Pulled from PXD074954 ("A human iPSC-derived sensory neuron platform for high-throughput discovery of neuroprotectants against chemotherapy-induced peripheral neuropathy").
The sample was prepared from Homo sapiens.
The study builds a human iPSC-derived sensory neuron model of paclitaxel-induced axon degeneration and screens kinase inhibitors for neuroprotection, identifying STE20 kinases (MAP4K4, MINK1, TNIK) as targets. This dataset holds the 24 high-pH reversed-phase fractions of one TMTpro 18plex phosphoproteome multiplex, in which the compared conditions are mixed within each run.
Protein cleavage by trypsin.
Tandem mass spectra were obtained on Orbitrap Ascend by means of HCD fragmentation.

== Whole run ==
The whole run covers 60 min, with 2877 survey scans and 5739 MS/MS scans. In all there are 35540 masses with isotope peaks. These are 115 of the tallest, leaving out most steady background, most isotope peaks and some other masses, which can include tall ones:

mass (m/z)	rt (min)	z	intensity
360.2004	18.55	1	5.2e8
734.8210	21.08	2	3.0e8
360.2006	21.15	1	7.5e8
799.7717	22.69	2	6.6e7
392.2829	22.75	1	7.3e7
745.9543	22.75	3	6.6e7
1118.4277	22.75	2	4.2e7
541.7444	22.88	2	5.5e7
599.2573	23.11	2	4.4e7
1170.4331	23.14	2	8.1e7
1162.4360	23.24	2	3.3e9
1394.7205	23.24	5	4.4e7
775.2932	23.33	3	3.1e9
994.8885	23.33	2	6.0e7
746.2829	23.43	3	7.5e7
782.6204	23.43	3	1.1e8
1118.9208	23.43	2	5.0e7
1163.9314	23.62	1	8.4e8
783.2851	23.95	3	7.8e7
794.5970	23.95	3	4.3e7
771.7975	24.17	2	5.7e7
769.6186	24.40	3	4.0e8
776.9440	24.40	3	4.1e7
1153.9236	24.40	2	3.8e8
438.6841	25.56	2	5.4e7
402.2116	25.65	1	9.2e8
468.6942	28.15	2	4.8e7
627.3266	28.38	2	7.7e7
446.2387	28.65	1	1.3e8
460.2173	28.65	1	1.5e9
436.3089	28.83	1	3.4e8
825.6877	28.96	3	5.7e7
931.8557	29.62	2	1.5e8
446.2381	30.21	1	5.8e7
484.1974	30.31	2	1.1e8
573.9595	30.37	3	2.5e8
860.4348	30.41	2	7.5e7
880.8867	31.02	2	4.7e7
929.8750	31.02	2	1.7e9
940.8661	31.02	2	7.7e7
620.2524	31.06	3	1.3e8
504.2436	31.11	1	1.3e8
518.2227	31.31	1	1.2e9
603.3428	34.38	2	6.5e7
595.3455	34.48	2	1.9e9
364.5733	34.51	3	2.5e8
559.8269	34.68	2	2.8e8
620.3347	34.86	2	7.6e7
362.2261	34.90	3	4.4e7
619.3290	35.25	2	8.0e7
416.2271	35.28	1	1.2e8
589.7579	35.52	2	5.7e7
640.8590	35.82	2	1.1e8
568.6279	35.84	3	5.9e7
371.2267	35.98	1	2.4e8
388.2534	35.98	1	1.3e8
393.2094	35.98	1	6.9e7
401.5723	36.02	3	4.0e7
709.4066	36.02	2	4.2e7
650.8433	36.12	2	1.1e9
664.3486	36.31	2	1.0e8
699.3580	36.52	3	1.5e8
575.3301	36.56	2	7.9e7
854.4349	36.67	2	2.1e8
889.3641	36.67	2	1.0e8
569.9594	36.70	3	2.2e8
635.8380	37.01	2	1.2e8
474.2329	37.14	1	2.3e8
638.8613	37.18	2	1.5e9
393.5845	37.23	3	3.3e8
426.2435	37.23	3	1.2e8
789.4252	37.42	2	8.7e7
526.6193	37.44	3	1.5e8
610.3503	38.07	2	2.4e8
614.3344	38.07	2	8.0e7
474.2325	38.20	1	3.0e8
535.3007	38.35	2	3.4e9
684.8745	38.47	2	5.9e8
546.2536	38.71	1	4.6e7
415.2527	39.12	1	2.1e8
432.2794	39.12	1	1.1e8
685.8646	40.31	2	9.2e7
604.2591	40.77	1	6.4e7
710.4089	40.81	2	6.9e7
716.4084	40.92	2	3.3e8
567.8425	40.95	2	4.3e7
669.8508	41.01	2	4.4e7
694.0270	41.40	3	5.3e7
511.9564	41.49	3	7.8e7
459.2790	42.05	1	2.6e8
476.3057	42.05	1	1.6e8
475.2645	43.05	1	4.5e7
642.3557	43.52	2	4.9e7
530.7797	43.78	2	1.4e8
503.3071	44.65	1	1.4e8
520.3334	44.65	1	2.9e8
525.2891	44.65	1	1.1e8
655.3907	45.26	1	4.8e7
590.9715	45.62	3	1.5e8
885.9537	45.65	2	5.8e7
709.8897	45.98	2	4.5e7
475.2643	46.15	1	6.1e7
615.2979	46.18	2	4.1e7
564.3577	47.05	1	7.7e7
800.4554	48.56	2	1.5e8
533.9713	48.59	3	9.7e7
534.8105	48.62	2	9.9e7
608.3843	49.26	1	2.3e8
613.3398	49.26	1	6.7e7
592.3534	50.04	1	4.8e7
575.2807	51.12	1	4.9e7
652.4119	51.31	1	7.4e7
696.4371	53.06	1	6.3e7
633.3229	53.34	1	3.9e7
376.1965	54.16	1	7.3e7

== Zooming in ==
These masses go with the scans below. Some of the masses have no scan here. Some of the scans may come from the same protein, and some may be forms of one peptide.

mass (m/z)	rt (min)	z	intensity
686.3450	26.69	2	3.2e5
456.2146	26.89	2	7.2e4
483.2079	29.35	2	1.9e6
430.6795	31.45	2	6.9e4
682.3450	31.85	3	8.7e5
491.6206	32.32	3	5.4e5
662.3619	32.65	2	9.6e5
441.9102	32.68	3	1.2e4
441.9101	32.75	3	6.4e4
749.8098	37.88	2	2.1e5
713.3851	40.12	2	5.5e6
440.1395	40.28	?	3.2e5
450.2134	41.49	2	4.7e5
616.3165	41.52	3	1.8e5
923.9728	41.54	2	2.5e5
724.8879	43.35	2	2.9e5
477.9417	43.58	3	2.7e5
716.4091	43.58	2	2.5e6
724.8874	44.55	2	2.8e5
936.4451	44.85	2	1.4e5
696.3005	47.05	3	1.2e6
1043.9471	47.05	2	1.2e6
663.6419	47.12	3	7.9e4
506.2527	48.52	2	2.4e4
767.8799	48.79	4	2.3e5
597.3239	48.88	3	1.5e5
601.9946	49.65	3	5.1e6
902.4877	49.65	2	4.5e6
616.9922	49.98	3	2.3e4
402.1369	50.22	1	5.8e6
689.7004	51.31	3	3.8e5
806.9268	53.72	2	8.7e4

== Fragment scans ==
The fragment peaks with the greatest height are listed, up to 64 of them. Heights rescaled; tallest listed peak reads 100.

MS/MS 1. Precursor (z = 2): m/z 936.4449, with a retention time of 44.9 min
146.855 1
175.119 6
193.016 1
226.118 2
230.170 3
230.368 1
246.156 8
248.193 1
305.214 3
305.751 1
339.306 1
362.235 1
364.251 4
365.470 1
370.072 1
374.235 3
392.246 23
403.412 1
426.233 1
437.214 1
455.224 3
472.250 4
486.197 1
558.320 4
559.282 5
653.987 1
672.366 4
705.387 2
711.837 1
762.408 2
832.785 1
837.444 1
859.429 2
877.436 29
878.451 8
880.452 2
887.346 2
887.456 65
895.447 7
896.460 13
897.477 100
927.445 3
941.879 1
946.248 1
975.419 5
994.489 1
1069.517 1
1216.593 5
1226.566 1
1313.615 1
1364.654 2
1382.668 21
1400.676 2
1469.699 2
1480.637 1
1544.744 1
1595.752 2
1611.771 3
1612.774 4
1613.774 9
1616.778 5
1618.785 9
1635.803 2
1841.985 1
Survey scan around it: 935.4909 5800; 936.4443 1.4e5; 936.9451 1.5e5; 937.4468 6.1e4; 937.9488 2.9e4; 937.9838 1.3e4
ID: [+304.2071]-SPS[+79.9663]FGDPQLSPEAR
Confidence: fairly confident
Could also be: n/a
Peaks accounted for: y8 at 897.477 | precursor-H3PO4(2+) at 887.456 | b6-H3PO4 at 877.436 | b1 at 392.246 | y13-H3PO4 at 1382.668 | y2 at 246.156 | y1 at 175.119 | b6 at 975.419 | y5 at 559.282 | y11 at 1216.593 | a1 at 364.251 | b3-H3PO4 at 558.320 | y4 at 472.250 | y6 at 672.366 | tag ion at 305.214 | precursor-H2O(2+) at 927.445 | y4-NH3 at 455.224 | internal PQ at 226.118 | y8-NH3 at 880.452 | b4-H3PO4 at 705.387 | b5-H3PO4 at 762.408 | y13 at 1480.637 | b9 at 1313.615 | y10 at 1069.517 | y9-H2O at 994.489 | internal PQLS at 426.233

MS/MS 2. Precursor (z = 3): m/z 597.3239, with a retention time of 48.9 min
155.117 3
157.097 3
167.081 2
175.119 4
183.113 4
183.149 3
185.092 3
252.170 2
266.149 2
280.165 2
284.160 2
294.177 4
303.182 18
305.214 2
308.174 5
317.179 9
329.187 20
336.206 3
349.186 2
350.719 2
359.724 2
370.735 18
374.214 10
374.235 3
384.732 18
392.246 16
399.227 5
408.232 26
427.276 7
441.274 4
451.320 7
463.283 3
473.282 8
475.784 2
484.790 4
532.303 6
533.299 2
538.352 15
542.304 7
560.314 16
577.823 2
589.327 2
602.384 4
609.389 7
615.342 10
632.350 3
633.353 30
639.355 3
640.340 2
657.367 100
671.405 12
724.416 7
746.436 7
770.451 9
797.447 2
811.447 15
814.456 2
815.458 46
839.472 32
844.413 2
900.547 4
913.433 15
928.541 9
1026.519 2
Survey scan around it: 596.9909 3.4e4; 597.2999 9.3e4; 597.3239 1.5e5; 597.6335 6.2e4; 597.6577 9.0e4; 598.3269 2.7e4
ID: [+304.2071]-SPIS[+79.9663]PLSDASK[+304.2071]
Confidence: fairly confident
Could also be: n/a
Peaks accounted for: b1 at 392.246 | y5 at 811.447 | y2 at 538.352 | b4-H3PO4 at 671.405 | y1 at 451.320 | y3 at 609.389 | y4 at 724.416 | b3 at 602.384 | tag ion at 305.214

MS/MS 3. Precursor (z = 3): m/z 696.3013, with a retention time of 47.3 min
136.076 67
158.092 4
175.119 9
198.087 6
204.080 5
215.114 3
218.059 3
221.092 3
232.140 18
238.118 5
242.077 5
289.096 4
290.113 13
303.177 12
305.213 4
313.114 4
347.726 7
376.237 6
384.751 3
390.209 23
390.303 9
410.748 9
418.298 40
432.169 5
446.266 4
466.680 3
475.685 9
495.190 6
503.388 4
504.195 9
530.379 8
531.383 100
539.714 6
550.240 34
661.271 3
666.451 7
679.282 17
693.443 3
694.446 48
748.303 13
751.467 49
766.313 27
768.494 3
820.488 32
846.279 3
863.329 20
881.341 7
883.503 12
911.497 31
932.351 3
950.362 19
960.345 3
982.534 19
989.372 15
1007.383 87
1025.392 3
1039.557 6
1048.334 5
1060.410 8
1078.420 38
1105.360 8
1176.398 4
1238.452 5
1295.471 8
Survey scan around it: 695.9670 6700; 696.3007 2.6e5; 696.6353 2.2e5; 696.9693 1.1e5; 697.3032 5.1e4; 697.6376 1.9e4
ID: [+304.2071]-LLYGC[+57.0215]AGSDS[+79.9663]EC[+57.0215]SAGR
Confidence: leaning
Could also be: [+304.2071]-LLYGC[+57.0215]AGS[+79.9663]DSEC[+57.0215]SAGR - doubtful
Peaks accounted for, assuming the first: b2 at 531.383 | y10-H3PO4 at 1007.383 | immonium Y at 136.076 | b4 at 751.467 | b3 at 694.446 | b1 at 418.298 | y11-H3PO4 at 1078.420 | y5 at 550.240 | b5 at 911.497 | y4 at 390.209 | y8-H3PO4 at 863.329 | b6 at 982.534 | y9-H3PO4 at 950.362 | y2 at 232.140 | y6 at 679.282 | y7-H3PO4 at 748.303 | a5 at 883.503 | y3 at 303.177 | y10-H3PO4(2+) at 504.195 | a1 at 390.303 | y1 at 175.119 | y9-H3PO4(2+) at 475.685 | y13-H3PO4 at 1295.471 | y10 at 1105.360 | a3 at 666.451 | b7 at 1039.557 | y11-H3PO4(2+) at 539.714 | y8-H3PO4(2+) at 432.169 | y9 at 1048.334 | y12-H3PO4 at 1238.452 | tag ion at 305.213 | y11 at 1176.398 | a2 at 503.388 | y1-NH3 at 158.092 | internal GC[+57.0215]A at 289.096 | internal GC[+57.0215] at 218.059 | y6-H2O at 661.271 | y7 at 846.279 | internal YG at 221.092 | y2-NH3 at 215.114

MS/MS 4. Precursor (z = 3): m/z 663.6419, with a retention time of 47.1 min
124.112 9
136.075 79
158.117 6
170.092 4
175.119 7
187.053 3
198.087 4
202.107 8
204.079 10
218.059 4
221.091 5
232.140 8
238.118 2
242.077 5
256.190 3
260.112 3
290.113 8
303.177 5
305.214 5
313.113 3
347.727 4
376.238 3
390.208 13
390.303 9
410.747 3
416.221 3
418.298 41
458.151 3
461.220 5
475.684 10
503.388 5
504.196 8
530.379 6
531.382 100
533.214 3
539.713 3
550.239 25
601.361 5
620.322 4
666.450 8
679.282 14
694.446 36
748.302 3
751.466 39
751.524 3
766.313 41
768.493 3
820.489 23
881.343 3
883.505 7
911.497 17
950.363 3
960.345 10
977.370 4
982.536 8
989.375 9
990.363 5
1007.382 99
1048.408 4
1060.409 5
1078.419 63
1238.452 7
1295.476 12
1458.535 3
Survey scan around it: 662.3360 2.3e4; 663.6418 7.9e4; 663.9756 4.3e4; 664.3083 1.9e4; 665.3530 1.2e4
ID: [+304.2071]-LLYGC[+57.0215]AGS[-18.0106]DSEC[+57.0215]SAGR
Confidence: fairly confident
Could also be: n/a
Peaks accounted for: b2 at 531.382 | y10 at 1007.382 | immonium Y at 136.075 | y11 at 1078.419 | y7 at 766.313 | b1 at 418.298 | b4 at 751.466 | b3 at 694.446 | y5 at 550.239 | b5 at 911.497 | y6 at 679.282 | y4 at 390.208 | y13 at 1295.476 | y9(2+) at 475.684 | a1 at 390.303 | y10-H2O at 989.375 | y10(2+) at 504.196 | y2 at 232.140 | b6 at 982.536 | a3 at 666.450 | y12 at 1238.452 | y1 at 175.119 | a5 at 883.505 | internal GS[-18.0106]D at 242.077 | y11-H2O at 1060.409 | y3 at 303.177 | tag ion at 305.214 | a2 at 503.388 | y10-NH3 at 990.363 | internal YG at 221.091 | internal AGS[-18.0106] at 198.087 | internal GC[+57.0215] at 218.059 | y7-H2O at 748.302 | y11(2+) at 539.713 | y5-NH3 at 533.214 | y8 at 881.343 | internal AGS[-18.0106]D at 313.113 | y14 at 1458.535 | y9 at 950.363

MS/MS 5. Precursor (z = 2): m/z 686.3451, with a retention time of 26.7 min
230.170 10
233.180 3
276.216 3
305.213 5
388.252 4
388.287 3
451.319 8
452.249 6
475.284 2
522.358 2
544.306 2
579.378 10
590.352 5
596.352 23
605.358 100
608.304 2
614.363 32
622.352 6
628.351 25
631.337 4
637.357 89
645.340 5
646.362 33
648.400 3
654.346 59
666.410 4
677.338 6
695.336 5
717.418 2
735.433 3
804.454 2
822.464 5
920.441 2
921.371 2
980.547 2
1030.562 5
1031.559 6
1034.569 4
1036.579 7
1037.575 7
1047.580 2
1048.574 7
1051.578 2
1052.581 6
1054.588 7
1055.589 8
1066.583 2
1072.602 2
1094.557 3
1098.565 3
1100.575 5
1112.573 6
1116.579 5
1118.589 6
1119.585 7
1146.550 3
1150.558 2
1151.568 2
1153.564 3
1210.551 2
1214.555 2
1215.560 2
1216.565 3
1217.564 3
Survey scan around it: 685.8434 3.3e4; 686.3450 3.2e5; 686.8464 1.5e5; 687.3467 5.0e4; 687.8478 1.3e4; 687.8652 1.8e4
ID: [+304.2071]-M[+15.9949]SS[+79.9663]SGAK[+304.2071]
Confidence: leaning
Could also be: [+304.2071]-M[+15.9949]S[+79.9663]SSGAK[+304.2071] - doubtful
Peaks accounted for, assuming the first: precursor-H3PO4(2+) at 637.357 | precursor-CH4SO(2+) at 654.346 | y3 at 579.378 | y1 at 451.319 | b1 at 452.249 | precursor-H2O(2+) at 677.338 | y6-H3PO4 at 822.464 | tag ion at 305.213 | b4-H3PO4 at 695.336 | y4 at 666.410 | y4-H2O at 648.400 | y5-H3PO4 at 735.433 | b2-CH4SO at 475.284 | b3-H3PO4 at 608.304 | y6 at 920.441 | y2 at 522.358 | b6 at 921.371

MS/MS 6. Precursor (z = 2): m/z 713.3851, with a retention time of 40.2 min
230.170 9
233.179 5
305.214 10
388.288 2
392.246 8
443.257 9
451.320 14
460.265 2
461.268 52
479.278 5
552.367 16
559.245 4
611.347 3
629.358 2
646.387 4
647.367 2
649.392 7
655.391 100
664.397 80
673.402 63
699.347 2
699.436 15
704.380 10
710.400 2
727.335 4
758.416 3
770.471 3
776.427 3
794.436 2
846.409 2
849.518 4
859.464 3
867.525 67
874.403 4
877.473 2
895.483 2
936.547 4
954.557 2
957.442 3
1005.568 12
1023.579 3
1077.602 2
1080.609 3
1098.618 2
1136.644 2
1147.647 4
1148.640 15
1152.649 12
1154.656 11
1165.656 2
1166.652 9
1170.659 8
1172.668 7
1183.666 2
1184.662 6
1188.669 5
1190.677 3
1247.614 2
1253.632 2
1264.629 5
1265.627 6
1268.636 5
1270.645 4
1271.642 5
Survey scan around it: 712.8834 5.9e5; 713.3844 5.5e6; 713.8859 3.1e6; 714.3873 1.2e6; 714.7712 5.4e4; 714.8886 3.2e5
ID: [+304.2071]-SS[+79.9663]PAFTK[+304.2071]
Confidence: confident
Could also be: n/a
Peaks accounted for: precursor-H3PO4(2+) at 664.397 | y5 at 867.525 | b2-H3PO4 at 461.268 | y2 at 552.367 | y3 at 699.436 | y1 at 451.320 | precursor-H2O(2+) at 704.380 | tag ion at 305.214 | b1 at 392.246 | b5 at 874.403 | y5-H2O at 849.518 | y6-H3PO4 at 936.547 | b4 at 727.335 | b2 at 559.245 | y4 at 770.471 | b5-H3PO4 at 776.427 | b6-H2O at 957.442 | b6-H3PO4 at 877.473 | a5 at 846.409 | b4-H3PO4 at 629.358

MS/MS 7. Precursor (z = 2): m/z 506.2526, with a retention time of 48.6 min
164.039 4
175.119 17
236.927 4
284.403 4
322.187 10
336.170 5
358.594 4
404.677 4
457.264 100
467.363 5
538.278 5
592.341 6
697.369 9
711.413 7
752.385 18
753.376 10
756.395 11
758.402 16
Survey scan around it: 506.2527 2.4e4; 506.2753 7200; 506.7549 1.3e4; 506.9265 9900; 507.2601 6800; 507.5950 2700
ID: not identified

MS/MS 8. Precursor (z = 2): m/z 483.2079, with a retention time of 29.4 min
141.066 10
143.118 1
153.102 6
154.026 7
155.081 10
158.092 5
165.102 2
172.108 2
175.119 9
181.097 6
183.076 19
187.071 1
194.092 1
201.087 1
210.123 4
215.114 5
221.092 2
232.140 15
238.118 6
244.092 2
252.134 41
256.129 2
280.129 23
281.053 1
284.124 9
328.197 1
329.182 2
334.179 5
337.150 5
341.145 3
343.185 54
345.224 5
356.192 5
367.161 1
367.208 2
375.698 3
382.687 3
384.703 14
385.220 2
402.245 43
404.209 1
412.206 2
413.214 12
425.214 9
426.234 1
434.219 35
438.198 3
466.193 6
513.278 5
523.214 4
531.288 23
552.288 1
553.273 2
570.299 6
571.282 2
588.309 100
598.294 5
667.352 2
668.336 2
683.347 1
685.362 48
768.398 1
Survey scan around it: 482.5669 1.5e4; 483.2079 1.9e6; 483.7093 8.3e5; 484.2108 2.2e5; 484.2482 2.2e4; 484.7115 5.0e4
ID: [+42.0106]-GT[+79.9663]PGEGLGR
Confidence: confident
Could also be: n/a
Peaks accounted for: y6 at 588.309 | y7(2+) at 343.185 | y7 at 685.362 | y4 at 402.245 | precursor-H3PO4(2+) at 434.219 | b3-H3PO4 at 280.129 | y5 at 531.288 | b2-H3PO4 at 183.076 | y2 at 232.140 | y8-H3PO4(2+) at 384.703 | internal PG at 155.081 | y1 at 175.119 | internal PGE at 284.124 | y6-H2O at 570.299 | b5-H3PO4 at 466.193 | b4-H3PO4 at 337.150 | y3 at 345.224 | y7-H2O(2+) at 334.179 | y1-NH3 at 158.092 | y5-H2O at 513.278 | y2-NH3 at 215.114 | b6-H3PO4 at 523.214 | internal PGEG at 341.145 | y6-NH3 at 571.282 | y7-H2O at 667.352 | y4-NH3 at 385.220 | internal GEG at 244.092 | y7-NH3 at 668.336 | b2 at 281.053 | y8-H3PO4 at 768.398 | y3-NH3 at 328.197 | internal GE at 187.071

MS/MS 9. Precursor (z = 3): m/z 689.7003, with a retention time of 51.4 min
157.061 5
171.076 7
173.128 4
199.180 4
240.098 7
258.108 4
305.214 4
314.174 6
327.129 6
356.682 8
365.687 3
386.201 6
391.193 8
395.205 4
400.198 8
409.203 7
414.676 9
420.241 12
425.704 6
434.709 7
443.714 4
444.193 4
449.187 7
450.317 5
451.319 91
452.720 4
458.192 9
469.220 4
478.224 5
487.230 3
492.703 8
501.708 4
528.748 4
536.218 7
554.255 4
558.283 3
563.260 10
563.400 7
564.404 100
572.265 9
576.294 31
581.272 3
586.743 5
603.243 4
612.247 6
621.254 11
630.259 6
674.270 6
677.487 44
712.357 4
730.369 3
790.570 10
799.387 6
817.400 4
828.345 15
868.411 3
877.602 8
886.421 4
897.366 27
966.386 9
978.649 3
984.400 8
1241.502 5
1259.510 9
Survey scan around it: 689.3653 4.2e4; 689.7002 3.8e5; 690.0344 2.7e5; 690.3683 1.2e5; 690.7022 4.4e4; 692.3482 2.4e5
ID: [+304.2071]-DSS[+79.9663]PGSSSTSLLIK[+304.2071]
Confidence: leaning
Could also be: [+304.2071]-DS[+79.9663]SPGSSSTSLLIK[+304.2071] - doubtful
Peaks accounted for, assuming the first: y2 at 564.404 | y1 at 451.319 | y3 at 677.487 | b3-H3PO4 at 576.294 | b6-H2O at 897.366 | b5 at 828.345 | b1 at 420.241 | y4 at 790.570 | b10-H2O at 1259.510 | y5 at 877.602 | b7-H2O at 984.400 | b3 at 674.270 | b6-H3PO4 at 817.400 | tag ion at 305.214 | b5-H3PO4 at 730.369 | y6 at 978.649

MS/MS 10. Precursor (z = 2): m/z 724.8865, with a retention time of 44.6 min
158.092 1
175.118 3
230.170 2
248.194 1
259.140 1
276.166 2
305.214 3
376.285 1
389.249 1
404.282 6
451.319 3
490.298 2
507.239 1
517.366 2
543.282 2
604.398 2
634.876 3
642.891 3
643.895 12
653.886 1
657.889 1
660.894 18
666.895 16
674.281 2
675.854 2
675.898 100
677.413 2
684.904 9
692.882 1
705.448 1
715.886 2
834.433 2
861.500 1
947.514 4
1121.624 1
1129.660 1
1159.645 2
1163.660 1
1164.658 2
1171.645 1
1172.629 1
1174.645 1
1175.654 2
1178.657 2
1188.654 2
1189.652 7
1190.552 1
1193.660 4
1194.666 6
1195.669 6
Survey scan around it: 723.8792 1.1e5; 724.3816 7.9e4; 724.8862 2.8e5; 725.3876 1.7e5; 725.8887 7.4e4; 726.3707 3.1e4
ID: [+304.2071]-VLSTS[+79.9663]STLTR
Confidence: tentative
Could also be: [+304.2071]-VLSTSS[+79.9663]TLTR - tentative
Peaks accounted for, assuming the first: precursor-H3PO4(2+) at 675.898 | b1 at 404.282 | y9-H3PO4 at 947.514 | y1 at 175.118 | tag ion at 305.214 | b3 at 604.398 | y4 at 490.298 | precursor-H2O(2+) at 715.886 | y2 at 276.166 | b2 at 517.366 | y8-H3PO4 at 834.433 | a1 at 376.285 | y2-NH3 at 259.140 | y1-NH3 at 158.092 | b6-H3PO4 at 861.500 | y3 at 389.249 | b4 at 705.448

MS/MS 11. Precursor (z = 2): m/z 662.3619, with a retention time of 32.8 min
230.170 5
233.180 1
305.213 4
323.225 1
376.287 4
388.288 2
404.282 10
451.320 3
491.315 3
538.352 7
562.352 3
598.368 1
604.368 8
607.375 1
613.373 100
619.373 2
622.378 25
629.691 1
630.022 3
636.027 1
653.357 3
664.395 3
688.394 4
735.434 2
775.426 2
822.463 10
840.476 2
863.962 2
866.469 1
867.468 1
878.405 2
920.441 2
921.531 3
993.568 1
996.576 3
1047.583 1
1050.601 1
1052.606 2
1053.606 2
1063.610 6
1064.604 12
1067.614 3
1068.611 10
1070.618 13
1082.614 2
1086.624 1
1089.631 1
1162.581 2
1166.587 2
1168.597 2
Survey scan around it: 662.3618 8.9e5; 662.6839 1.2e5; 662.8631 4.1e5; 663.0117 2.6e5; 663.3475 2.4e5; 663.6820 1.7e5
ID: [+304.2071]-VSAGS[+79.9663]SK[+304.2071]
Confidence: confident
Could also be: n/a
Peaks accounted for: precursor-H3PO4(2+) at 613.373 | y6-H3PO4 at 822.463 | b1 at 404.282 | y2 at 538.352 | b5-H3PO4 at 688.394 | a1 at 376.287 | tag ion at 305.213 | b3 at 562.352 | y4-H3PO4 at 664.395 | b2 at 491.315 | precursor-H2O(2+) at 653.357 | y1 at 451.320 | b4 at 619.373 | y5-H3PO4 at 735.434 | b6-H3PO4 at 775.426 | y6 at 920.441 | y3-H3PO4 at 607.375

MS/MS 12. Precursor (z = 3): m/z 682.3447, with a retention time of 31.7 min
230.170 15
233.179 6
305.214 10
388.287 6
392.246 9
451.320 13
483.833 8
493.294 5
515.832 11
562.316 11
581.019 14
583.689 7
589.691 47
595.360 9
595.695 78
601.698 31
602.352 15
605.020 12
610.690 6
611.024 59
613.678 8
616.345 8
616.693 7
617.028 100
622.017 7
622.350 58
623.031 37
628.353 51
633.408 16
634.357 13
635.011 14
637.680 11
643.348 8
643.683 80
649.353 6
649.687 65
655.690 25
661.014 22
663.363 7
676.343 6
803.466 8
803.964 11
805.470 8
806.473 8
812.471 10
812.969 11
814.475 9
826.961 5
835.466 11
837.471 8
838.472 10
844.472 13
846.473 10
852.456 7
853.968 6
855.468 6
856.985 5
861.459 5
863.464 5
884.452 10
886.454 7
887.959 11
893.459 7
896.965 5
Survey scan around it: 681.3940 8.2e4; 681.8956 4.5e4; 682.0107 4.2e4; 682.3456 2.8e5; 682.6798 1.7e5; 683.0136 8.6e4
ID: [+304.2071]-STS[+79.9663]TSS[+79.9663]M[+15.9949]K[+304.2071]K[+304.2071]
Confidence: doubtful
Could also be: [+304.2071]-STS[+79.9663]TS[+79.9663]SM[+15.9949]K[+304.2071]K[+304.2071] - doubtful; [+304.2071]-STST[+79.9663]S[+79.9663]SM[+15.9949]K[+304.2071]K[+304.2071] - doubtful; [+304.2071]-STSTS[+79.9663]S[+79.9663]M[+15.9949]K[+304.2071]K[+304.2071] - doubtful
Peaks accounted for, assuming the first: precursor-H3PO4(3+) at 649.687 | precursor-CH4SO(3+) at 661.014 | y1 at 451.320 | b3-H3PO4 at 562.316 | y3(2+) at 515.832 | tag ion at 305.214 | b1 at 392.246 | y3-CH4SO(2+) at 483.833 | b4-H3PO4 at 663.363 | precursor-H2O(3+) at 676.343 | b2 at 493.294

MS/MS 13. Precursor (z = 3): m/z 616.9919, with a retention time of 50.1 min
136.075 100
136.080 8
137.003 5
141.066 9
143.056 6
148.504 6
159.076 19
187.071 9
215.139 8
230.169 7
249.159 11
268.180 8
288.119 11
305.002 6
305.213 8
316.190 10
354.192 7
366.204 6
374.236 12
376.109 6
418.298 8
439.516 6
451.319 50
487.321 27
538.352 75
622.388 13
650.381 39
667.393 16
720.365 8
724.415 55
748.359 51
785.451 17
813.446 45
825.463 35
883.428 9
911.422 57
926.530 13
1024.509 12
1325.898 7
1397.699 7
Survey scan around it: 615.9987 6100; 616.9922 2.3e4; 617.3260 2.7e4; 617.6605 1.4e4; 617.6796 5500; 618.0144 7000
ID: [+304.2071]-S[+79.9663]IYYITGESK[+304.2071]
Confidence: confident
Could also be: n/a
Peaks accounted for: immonium Y at 136.075 | y2 at 538.352 | b4 at 911.422 | y4 at 724.415 | b3 at 748.359 | y1 at 451.319 | b4-H3PO4 at 813.446 | b3-H3PO4 at 650.381 | y5 at 825.463 | b2-H3PO4 at 487.321 | internal TG at 159.076 | y3 at 667.393 | b5-H3PO4 at 926.530 | b5 at 1024.509 | internal TGE at 288.119 | internal TG-H2O at 141.066 | internal GE at 187.071 | a4 at 883.428 | a3 at 720.365 | internal IT at 215.139 | tag ion at 305.213

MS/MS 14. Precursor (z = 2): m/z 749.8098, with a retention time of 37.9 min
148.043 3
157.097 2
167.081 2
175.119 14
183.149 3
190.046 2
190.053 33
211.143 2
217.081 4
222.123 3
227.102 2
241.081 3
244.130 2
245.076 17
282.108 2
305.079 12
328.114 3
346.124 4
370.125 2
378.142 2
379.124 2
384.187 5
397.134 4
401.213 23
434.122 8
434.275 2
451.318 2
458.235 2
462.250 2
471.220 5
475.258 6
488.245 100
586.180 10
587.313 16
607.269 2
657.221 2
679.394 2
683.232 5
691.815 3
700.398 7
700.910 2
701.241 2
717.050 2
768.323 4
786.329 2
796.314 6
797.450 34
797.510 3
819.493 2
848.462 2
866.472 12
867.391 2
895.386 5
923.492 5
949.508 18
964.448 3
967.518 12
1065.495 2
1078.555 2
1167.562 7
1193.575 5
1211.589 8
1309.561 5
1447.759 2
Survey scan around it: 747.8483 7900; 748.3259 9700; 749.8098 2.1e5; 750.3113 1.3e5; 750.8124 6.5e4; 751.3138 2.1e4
ID: [+42.0106]-M[+15.9949]DETS[+79.9663]PLVSPER
Confidence: confident
Could also be: n/a
Peaks accounted for: y4 at 488.245 | y7 at 797.450 | b1 at 190.053 | y3 at 401.213 | internal DE at 245.076 | y5 at 587.313 | y1 at 175.119 | y9-H3PO4 at 967.518 | b2 at 305.079 | y8-H3PO4 at 866.472 | b3 at 434.122 | y11-H3PO4 at 1211.589 | y6 at 700.398 | y3-NH3 at 384.187 | y4-NH3 at 471.220 | y11 at 1309.561 | internal DET at 346.124 | internal DE-CO at 217.081 | b2-CH4SO at 241.081 | internal DET-H2O at 328.114 | internal PL-CO at 183.149 | y8 at 964.448 | b6-H3PO4 at 701.241 | internal PE at 227.102 | internal S[+79.9663]PL at 378.142 | y9 at 1065.495 | b3-CH4SO at 370.125 | internal PL at 211.143

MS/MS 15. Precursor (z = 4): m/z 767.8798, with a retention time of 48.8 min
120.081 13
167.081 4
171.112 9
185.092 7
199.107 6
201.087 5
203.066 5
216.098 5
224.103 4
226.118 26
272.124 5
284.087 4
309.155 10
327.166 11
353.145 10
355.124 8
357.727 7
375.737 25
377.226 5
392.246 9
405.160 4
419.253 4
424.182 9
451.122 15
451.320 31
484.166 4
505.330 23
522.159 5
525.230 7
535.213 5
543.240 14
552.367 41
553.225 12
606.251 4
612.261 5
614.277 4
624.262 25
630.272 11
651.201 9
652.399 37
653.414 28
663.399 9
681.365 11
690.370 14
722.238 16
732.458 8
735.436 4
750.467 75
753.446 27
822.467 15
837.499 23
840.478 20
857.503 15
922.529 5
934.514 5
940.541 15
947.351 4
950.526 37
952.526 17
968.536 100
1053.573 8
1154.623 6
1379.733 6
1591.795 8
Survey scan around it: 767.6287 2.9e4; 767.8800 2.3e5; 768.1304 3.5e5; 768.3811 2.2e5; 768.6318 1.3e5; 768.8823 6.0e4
ID: [+304.2071]-SLFTSQPS[+79.9663]GEAEAPQTTDSPTTK[+304.2071]
Confidence: confident
Could also be: n/a
Peaks accounted for: b6 at 968.536 | y4 at 750.467 | y2 at 552.367 | b3 at 652.399 | b6-H2O at 950.526 | y1 at 451.320 | y3 at 653.414 | b4 at 753.446 | internal QP at 226.118 | y4(2+) at 375.737 | y5 at 837.499 | b2 at 505.330 | b5 at 840.478 | y6 at 952.526 | b5-H2O at 822.467 | a6 at 940.541 | internal PS[+79.9663]GE at 451.122 | y10(2+) at 690.370 | internal PQTTD at 543.240 | immonium F at 120.081 | internal PQT at 327.166 | internal PQTTDS at 630.272 | y10-H2O(2+) at 681.365 | internal PQT-H2O at 309.155 | internal PT-CO at 171.112 | internal PS[+79.9663]GEAE at 651.201 | b1 at 392.246 | y4-H2O at 732.458 | y7 at 1053.573 | b13-H3PO4 at 1591.795 | internal SP at 185.092 | y8 at 1154.623 | y10 at 1379.733 | internal PT at 199.107 | internal EA at 201.087 | internal PS[+79.9663]GEA at 522.159 | internal AEA at 272.124 | internal DS at 203.066 | internal SQ at 216.098 | y6-H2O at 934.514 | internal SP-H2O at 167.081 | internal TTDS at 405.160 | b4-H2O at 735.436 | y5(2+) at 419.253

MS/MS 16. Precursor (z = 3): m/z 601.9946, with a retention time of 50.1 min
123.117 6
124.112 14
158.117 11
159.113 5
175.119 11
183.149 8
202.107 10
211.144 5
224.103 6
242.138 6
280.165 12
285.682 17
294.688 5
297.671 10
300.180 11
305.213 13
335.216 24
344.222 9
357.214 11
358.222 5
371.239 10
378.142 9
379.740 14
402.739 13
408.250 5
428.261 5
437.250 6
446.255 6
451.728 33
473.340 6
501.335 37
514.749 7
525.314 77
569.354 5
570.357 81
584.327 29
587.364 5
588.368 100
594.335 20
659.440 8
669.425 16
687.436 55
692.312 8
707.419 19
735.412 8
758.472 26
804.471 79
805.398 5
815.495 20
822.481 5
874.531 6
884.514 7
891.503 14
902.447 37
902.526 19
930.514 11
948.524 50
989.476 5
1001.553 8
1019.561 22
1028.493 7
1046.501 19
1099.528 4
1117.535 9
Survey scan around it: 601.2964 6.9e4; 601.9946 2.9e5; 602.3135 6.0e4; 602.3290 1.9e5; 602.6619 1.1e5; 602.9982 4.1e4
ID: [+304.2071]-PVSVAGSPLS[+79.9663]PGPVR
Confidence: confident
Could also be: n/a
Peaks accounted for: b3 at 588.368 | b3-H2O at 570.357 | y8-H3PO4 at 804.471 | y5 at 525.314 | b4 at 687.436 | y10-H3PO4 at 948.524 | y8 at 902.447 | b2 at 501.335 | y8(2+) at 451.728 | b5 at 758.472 | y11-H3PO4 at 1019.561 | y6-H3PO4 at 594.335 | b6 at 815.495 | y7-H3PO4 at 707.419 | y10 at 1046.501 | b7 at 902.526 | b4-H2O at 669.425 | y9-H3PO4 at 891.503 | tag ion at 305.213 | y8-H3PO4(2+) at 402.739 | y1 at 175.119 | internal VSVA at 357.214 | y6-H3PO4(2+) at 297.671 | y3 at 371.239 | internal PLS[+79.9663] at 378.142 | y11 at 1117.535 | y6 at 692.312 | internal PL-CO at 183.149 | a4 at 659.440 | y10-H2O at 1028.493 | b7-H2O at 884.514 | y10-H2O(2+) at 514.749 | a7 at 874.531 | a2 at 473.340 | y9-H3PO4(2+) at 446.255 | internal PL at 211.144 | y9 at 989.476 | y7 at 805.398 | y4 at 428.261 | y11-H2O at 1099.528

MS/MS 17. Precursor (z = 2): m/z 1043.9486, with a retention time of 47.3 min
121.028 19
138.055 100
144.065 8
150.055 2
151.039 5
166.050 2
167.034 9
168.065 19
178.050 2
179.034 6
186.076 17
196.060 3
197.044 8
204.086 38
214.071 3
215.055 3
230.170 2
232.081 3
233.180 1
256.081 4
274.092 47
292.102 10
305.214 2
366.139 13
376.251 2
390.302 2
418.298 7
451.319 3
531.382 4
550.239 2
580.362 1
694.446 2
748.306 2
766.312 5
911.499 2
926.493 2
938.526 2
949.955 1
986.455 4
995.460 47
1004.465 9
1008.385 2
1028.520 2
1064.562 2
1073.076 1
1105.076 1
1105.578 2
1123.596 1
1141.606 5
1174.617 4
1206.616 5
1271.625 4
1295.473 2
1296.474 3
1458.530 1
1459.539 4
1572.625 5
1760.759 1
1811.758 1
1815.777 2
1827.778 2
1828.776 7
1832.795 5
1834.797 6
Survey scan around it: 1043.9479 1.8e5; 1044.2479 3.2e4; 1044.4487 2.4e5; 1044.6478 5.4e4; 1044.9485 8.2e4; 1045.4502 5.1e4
Against scan 4, the neutral mass is about 97.98 Da heavier. The peaks in common include scan 4's b1, b2, b3, b5, y5 and y7.
ID: [+304.2071]-LLYGC[+57.0215]AGS[+79.9663]DSEC[+57.0215]SAGR
Confidence: fairly confident
Could also be: n/a
Peaks accounted for: b1 at 418.298 | y7 at 766.312 | b2 at 531.382 | b3 at 694.446 | y7-H2O at 748.306 | a1 at 390.302 | tag ion at 305.214 | y13-H3PO4 at 1295.473 | b5 at 911.499 | y5 at 550.239 | y14-H3PO4 at 1458.530

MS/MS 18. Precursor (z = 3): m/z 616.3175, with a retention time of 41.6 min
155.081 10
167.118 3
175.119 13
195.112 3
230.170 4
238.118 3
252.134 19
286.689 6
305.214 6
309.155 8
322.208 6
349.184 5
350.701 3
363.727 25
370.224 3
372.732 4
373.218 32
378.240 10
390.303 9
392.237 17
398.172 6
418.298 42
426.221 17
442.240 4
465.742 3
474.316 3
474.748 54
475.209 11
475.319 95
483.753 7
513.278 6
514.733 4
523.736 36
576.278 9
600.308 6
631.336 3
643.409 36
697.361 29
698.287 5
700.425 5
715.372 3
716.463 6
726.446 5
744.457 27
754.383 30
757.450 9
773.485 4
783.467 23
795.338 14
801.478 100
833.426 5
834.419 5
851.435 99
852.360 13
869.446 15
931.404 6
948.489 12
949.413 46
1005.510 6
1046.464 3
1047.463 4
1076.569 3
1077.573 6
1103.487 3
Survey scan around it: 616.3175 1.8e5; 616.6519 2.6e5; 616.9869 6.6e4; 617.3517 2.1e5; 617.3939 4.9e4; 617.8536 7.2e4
ID: [+304.2071]-LGPATGPPGPSAS[+79.9663]PTR
Confidence: confident
Could also be: n/a
Peaks accounted for: b6 at 801.478 | y9-H3PO4 at 851.435 | b2 at 475.319 | y10-H3PO4(2+) at 474.748 | y9 at 949.413 | b1 at 418.298 | b4 at 643.409 | y10(2+) at 523.736 | y3 at 373.218 | y8-H3PO4 at 754.383 | y7-H3PO4 at 697.361 | b5 at 744.457 | b6-H2O at 783.467 | internal GPP at 252.134 | y9-H3PO4(2+) at 426.221 | y7 at 795.338 | y1 at 175.119 | y8 at 852.360 | y10-H3PO4 at 948.489 | y9(2+) at 475.209 | internal GP at 155.081 | a1 at 390.303 | internal GPPG at 309.155 | y6-H3PO4 at 600.308 | y11-H3PO4 at 1005.510 | a5 at 716.463 | y7(2+) at 398.172 | tag ion at 305.214 | y5-H3PO4 at 513.278 | y9-H2O at 931.404 | y7-H3PO4(2+) at 349.184 | b5-H2O at 726.446 | y6 at 698.287 | a6 at 773.485 | y4-H3PO4 at 442.240 | y10-H2O(2+) at 514.733 | y11 at 1103.487 | y10 at 1046.464 | internal PP at 195.112 | internal PP-CO at 167.118

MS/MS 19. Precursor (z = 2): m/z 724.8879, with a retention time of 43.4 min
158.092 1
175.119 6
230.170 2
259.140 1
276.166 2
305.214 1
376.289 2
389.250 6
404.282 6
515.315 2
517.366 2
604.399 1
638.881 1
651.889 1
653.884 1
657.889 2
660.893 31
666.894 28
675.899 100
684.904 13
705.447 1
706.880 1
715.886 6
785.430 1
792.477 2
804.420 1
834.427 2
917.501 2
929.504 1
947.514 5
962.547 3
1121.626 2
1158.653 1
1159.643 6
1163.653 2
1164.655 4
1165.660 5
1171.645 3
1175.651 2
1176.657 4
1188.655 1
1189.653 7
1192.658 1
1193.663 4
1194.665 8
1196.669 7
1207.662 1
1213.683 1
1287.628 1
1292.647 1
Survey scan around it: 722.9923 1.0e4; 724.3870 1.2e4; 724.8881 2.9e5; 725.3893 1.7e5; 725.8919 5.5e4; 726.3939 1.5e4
ID: [+304.2071]-VLSTSS[+79.9663]TLTR
Confidence: tentative
Could also be: [+304.2071]-VLSTSST[+79.9663]LTR - doubtful; [+304.2071]-VLSTS[+79.9663]STLTR - doubtful
Peaks accounted for, assuming the first: precursor-H3PO4(2+) at 675.899 | b1 at 404.282 | y1 at 175.119 | precursor-H2O(2+) at 715.886 | y3 at 389.250 | y9-H3PO4 at 947.514 | b7-H3PO4 at 962.547 | b2 at 517.366 | b5 at 792.477 | y8-H3PO4 at 834.427 | y2 at 276.166 | a1 at 376.289 | tag ion at 305.214 | b3 at 604.399 | y2-NH3 at 259.140 | b4 at 705.447 | y1-NH3 at 158.092

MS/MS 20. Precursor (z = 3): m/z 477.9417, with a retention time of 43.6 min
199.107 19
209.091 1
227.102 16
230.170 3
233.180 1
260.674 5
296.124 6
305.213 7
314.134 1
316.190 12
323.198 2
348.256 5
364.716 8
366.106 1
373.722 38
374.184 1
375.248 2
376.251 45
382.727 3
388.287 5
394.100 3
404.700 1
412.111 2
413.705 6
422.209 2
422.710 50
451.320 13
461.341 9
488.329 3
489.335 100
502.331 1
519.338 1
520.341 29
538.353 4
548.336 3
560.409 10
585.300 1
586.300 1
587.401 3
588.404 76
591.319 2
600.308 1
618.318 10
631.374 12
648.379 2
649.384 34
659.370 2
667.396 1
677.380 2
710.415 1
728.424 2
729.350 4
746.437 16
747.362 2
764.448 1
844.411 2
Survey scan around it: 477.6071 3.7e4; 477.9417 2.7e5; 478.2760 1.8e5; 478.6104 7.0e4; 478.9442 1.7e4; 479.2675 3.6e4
ID: [+304.2071]-AIVPES[+79.9663]K[+304.2071]
Confidence: fairly confident
Could also be: n/a
Peaks accounted for: b2 at 489.335 | b3 at 588.404 | y4(2+) at 422.710 | b1 at 376.251 | y4-H3PO4(2+) at 373.722 | y3-H3PO4 at 649.384 | y2-H3PO4 at 520.341 | internal PE-CO at 199.107 | internal PE at 227.102 | y4-H3PO4 at 746.437 | y1 at 451.320 | y2 at 618.318 | a3 at 560.409 | a2 at 461.341 | tag ion at 305.213 | y4-H2O(2+) at 413.705 | a1 at 348.256 | y2-H3PO4(2+) at 260.674 | y3-H2O at 729.350 | internal PES[+79.9663] at 394.100 | y4 at 844.411 | y3 at 747.362 | y3(2+) at 374.184 | internal PE-H2O at 209.091 | y2-H2O at 600.308

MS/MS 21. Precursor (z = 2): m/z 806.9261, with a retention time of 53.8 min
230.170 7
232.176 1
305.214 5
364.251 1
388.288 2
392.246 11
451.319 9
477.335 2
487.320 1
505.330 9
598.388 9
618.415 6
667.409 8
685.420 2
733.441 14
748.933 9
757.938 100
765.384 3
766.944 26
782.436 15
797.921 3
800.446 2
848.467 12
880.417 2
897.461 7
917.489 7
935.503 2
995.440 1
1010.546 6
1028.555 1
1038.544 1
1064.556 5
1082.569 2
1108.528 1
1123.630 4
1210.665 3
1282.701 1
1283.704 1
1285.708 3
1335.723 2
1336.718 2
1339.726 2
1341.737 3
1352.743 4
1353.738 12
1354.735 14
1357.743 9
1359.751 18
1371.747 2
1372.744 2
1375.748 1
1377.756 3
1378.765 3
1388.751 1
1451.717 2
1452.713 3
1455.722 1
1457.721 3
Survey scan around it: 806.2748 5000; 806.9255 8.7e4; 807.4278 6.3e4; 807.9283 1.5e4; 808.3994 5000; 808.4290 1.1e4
ID: [+304.2071]-SILDDS[+79.9663]FK[+304.2071]
Confidence: confident
Could also be: n/a
Peaks accounted for: precursor-H3PO4(2+) at 757.938 | y4-H3PO4 at 782.436 | b4 at 733.441 | b5 at 848.467 | b1 at 392.246 | y2 at 598.388 | y1 at 451.319 | b2 at 505.330 | y3-H3PO4 at 667.409 | b6-H3PO4 at 917.489 | y5-H3PO4 at 897.461 | b3 at 618.415 | y6-H3PO4 at 1010.546 | tag ion at 305.214 | b7-H3PO4 at 1064.556 | y7-H3PO4 at 1123.630 | precursor-H2O(2+) at 797.921 | y3 at 765.384 | y4 at 880.417 | a2 at 477.335 | y5 at 995.440 | b2-H2O at 487.320 | a1 at 364.251 | y6 at 1108.528

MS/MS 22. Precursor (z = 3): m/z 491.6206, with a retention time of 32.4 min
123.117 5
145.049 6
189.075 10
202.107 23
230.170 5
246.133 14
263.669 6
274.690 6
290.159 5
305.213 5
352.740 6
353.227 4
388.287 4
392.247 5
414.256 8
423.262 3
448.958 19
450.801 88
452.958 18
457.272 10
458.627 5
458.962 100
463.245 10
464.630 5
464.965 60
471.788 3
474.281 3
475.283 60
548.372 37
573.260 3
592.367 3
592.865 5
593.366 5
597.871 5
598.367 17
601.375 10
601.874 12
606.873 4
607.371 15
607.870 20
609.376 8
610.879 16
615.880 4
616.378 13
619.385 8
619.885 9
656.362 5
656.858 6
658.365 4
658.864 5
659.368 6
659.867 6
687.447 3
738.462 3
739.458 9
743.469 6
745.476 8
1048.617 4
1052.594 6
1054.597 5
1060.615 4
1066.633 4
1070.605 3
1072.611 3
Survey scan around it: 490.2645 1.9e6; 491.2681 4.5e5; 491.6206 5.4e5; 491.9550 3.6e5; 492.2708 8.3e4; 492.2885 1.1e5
ID: [+304.2071]-ST[+79.9663]PVRPK[+304.2071]
Confidence: fairly confident
Could also be: n/a
Peaks accounted for: precursor-H3PO4(3+) at 458.962 | y5(2+) at 450.801 | b2-H3PO4 at 475.283 | y2 at 548.372 | b5(2+) at 463.245 | b5-H3PO4(2+) at 414.256 | y3(2+) at 352.740 | y2(2+) at 274.690 | tag ion at 305.213 | b1 at 392.247 | internal PVR at 353.227 | b2 at 573.260 | y3-NH3 at 687.447

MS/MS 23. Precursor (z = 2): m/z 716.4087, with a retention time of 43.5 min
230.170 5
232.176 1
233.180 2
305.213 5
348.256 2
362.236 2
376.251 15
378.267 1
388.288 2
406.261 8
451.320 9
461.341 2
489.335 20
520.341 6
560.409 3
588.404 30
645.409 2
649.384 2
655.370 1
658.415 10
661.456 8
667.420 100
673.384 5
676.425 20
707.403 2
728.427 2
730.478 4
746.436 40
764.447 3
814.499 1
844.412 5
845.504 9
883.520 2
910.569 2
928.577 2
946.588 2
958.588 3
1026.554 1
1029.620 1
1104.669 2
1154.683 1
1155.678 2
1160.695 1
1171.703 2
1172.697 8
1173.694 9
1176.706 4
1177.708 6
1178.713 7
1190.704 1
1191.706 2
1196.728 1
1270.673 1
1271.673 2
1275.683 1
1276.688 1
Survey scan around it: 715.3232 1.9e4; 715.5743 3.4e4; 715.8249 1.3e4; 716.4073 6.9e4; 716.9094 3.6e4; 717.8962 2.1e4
The same neutral mass as scan 20, in a different charge state and at about the same time. The peaks in common include that scan's b1, b2, b3, y1 and y4.
ID: [+304.2071]-AIVPES[+79.9663]K[+304.2071]
Confidence: fairly confident
Could also be: n/a
Peaks accounted for: precursor-H3PO4(2+) at 667.420 | y4-H3PO4 at 746.436 | b3 at 588.404 | b2 at 489.335 | b1 at 376.251 | y1 at 451.320 | y5-H3PO4 at 845.504 | y2-H3PO4 at 520.341 | y4 at 844.412 | tag ion at 305.213 | y6-H3PO4 at 958.588 | a3 at 560.409 | precursor-H2O(2+) at 707.403 | b6-H3PO4 at 883.520 | a1 at 348.256 | y3-H3PO4 at 649.384 | a2 at 461.341 | b5 at 814.499

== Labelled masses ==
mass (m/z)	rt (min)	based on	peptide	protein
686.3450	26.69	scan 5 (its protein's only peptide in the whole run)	[+304.2071]-M[+15.9949]SS[+79.9663]SGAK[+304.2071] (site uncertain)	CNP (rests on one peptide)
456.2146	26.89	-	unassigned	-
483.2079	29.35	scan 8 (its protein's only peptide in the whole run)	[+42.0106]-GT[+79.9663]PGEGLGR	DDAH2 (rests on one peptide)
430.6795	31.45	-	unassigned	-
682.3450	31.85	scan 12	[+304.2071]-STS[+79.9663]TSS[+79.9663]M[+15.9949]K[+304.2071]K[+304.2071] (only a guess)	MAP4, if the peptide is right
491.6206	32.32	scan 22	[+304.2071]-ST[+79.9663]PVRPK[+304.2071]	PEAK1
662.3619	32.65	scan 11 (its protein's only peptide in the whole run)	[+304.2071]-VSAGS[+79.9663]SK[+304.2071]	CLASP2 (rests on one peptide)
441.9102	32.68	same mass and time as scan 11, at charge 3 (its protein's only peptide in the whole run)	[+304.2071]-VSAGS[+79.9663]SK[+304.2071]	CLASP2 (rests on one peptide)
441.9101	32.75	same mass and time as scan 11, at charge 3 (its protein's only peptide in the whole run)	[+304.2071]-VSAGS[+79.9663]SK[+304.2071]	CLASP2 (rests on one peptide)
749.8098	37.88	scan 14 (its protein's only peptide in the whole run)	[+42.0106]-M[+15.9949]DETS[+79.9663]PLVSPER	PI4K2A (rests on one peptide)
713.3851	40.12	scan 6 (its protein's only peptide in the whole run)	[+304.2071]-SS[+79.9663]PAFTK[+304.2071]	YOD1 (rests on one peptide)
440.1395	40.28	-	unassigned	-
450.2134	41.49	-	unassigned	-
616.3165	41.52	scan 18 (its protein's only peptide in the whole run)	[+304.2071]-LGPATGPPGPSAS[+79.9663]PTR	ZDHHC8 (rests on one peptide)
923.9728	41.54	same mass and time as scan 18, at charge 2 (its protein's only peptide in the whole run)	[+304.2071]-LGPATGPPGPSAS[+79.9663]PTR	ZDHHC8 (rests on one peptide)
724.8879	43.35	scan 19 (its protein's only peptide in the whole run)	[+304.2071]-VLSTSS[+79.9663]TLTR (site uncertain)	ITGB4 (rests on one peptide)
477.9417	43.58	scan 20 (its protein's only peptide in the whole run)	[+304.2071]-AIVPES[+79.9663]K[+304.2071]	PLPP3 (rests on one peptide)
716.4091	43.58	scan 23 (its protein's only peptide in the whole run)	[+304.2071]-AIVPES[+79.9663]K[+304.2071]	PLPP3 (rests on one peptide)
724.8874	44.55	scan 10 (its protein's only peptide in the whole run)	[+304.2071]-VLSTS[+79.9663]STLTR (site uncertain)	ITGB4 (rests on one peptide)
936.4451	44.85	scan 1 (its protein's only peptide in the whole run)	[+304.2071]-SPS[+79.9663]FGDPQLSPEAR	SVIL (rests on one peptide)
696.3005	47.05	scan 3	[+304.2071]-LLYGC[+57.0215]AGSDS[+79.9663]EC[+57.0215]SAGR (site uncertain)	DACT3
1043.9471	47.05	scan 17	[+304.2071]-LLYGC[+57.0215]AGS[+79.9663]DSEC[+57.0215]SAGR	DACT3
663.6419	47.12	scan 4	[+304.2071]-LLYGC[+57.0215]AGS[-18.0106]DSEC[+57.0215]SAGR	DACT3
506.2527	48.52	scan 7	unassigned	-
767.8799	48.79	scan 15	[+304.2071]-SLFTSQPS[+79.9663]GEAEAPQTTDSPTTK[+304.2071]	PEAK1
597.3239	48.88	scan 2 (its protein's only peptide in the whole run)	[+304.2071]-SPIS[+79.9663]PLSDASK[+304.2071]	AFF3 (rests on one peptide)
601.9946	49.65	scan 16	[+304.2071]-PVSVAGSPLS[+79.9663]PGPVR	IRS2
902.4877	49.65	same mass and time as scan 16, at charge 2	[+304.2071]-PVSVAGSPLS[+79.9663]PGPVR	IRS2
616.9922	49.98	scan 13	[+304.2071]-S[+79.9663]IYYITGESK[+304.2071]	HSP90AB1 (or a close relative)
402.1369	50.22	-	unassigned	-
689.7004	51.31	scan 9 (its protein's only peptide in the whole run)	[+304.2071]-DSS[+79.9663]PGSSSTSLLIK[+304.2071] (site uncertain)	MPHOSPH9 (rests on one peptide)
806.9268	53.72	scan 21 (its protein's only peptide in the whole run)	[+304.2071]-SILDDS[+79.9663]FK[+304.2071]	HEPH (rests on one peptide)

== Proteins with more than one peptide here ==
- Scans 15 and 22: 2 peptides of Inactive tyrosine-protein kinase PEAK1 (PEAK1, Q9H792). These scans cover residues 812-841 of its 1746 residues.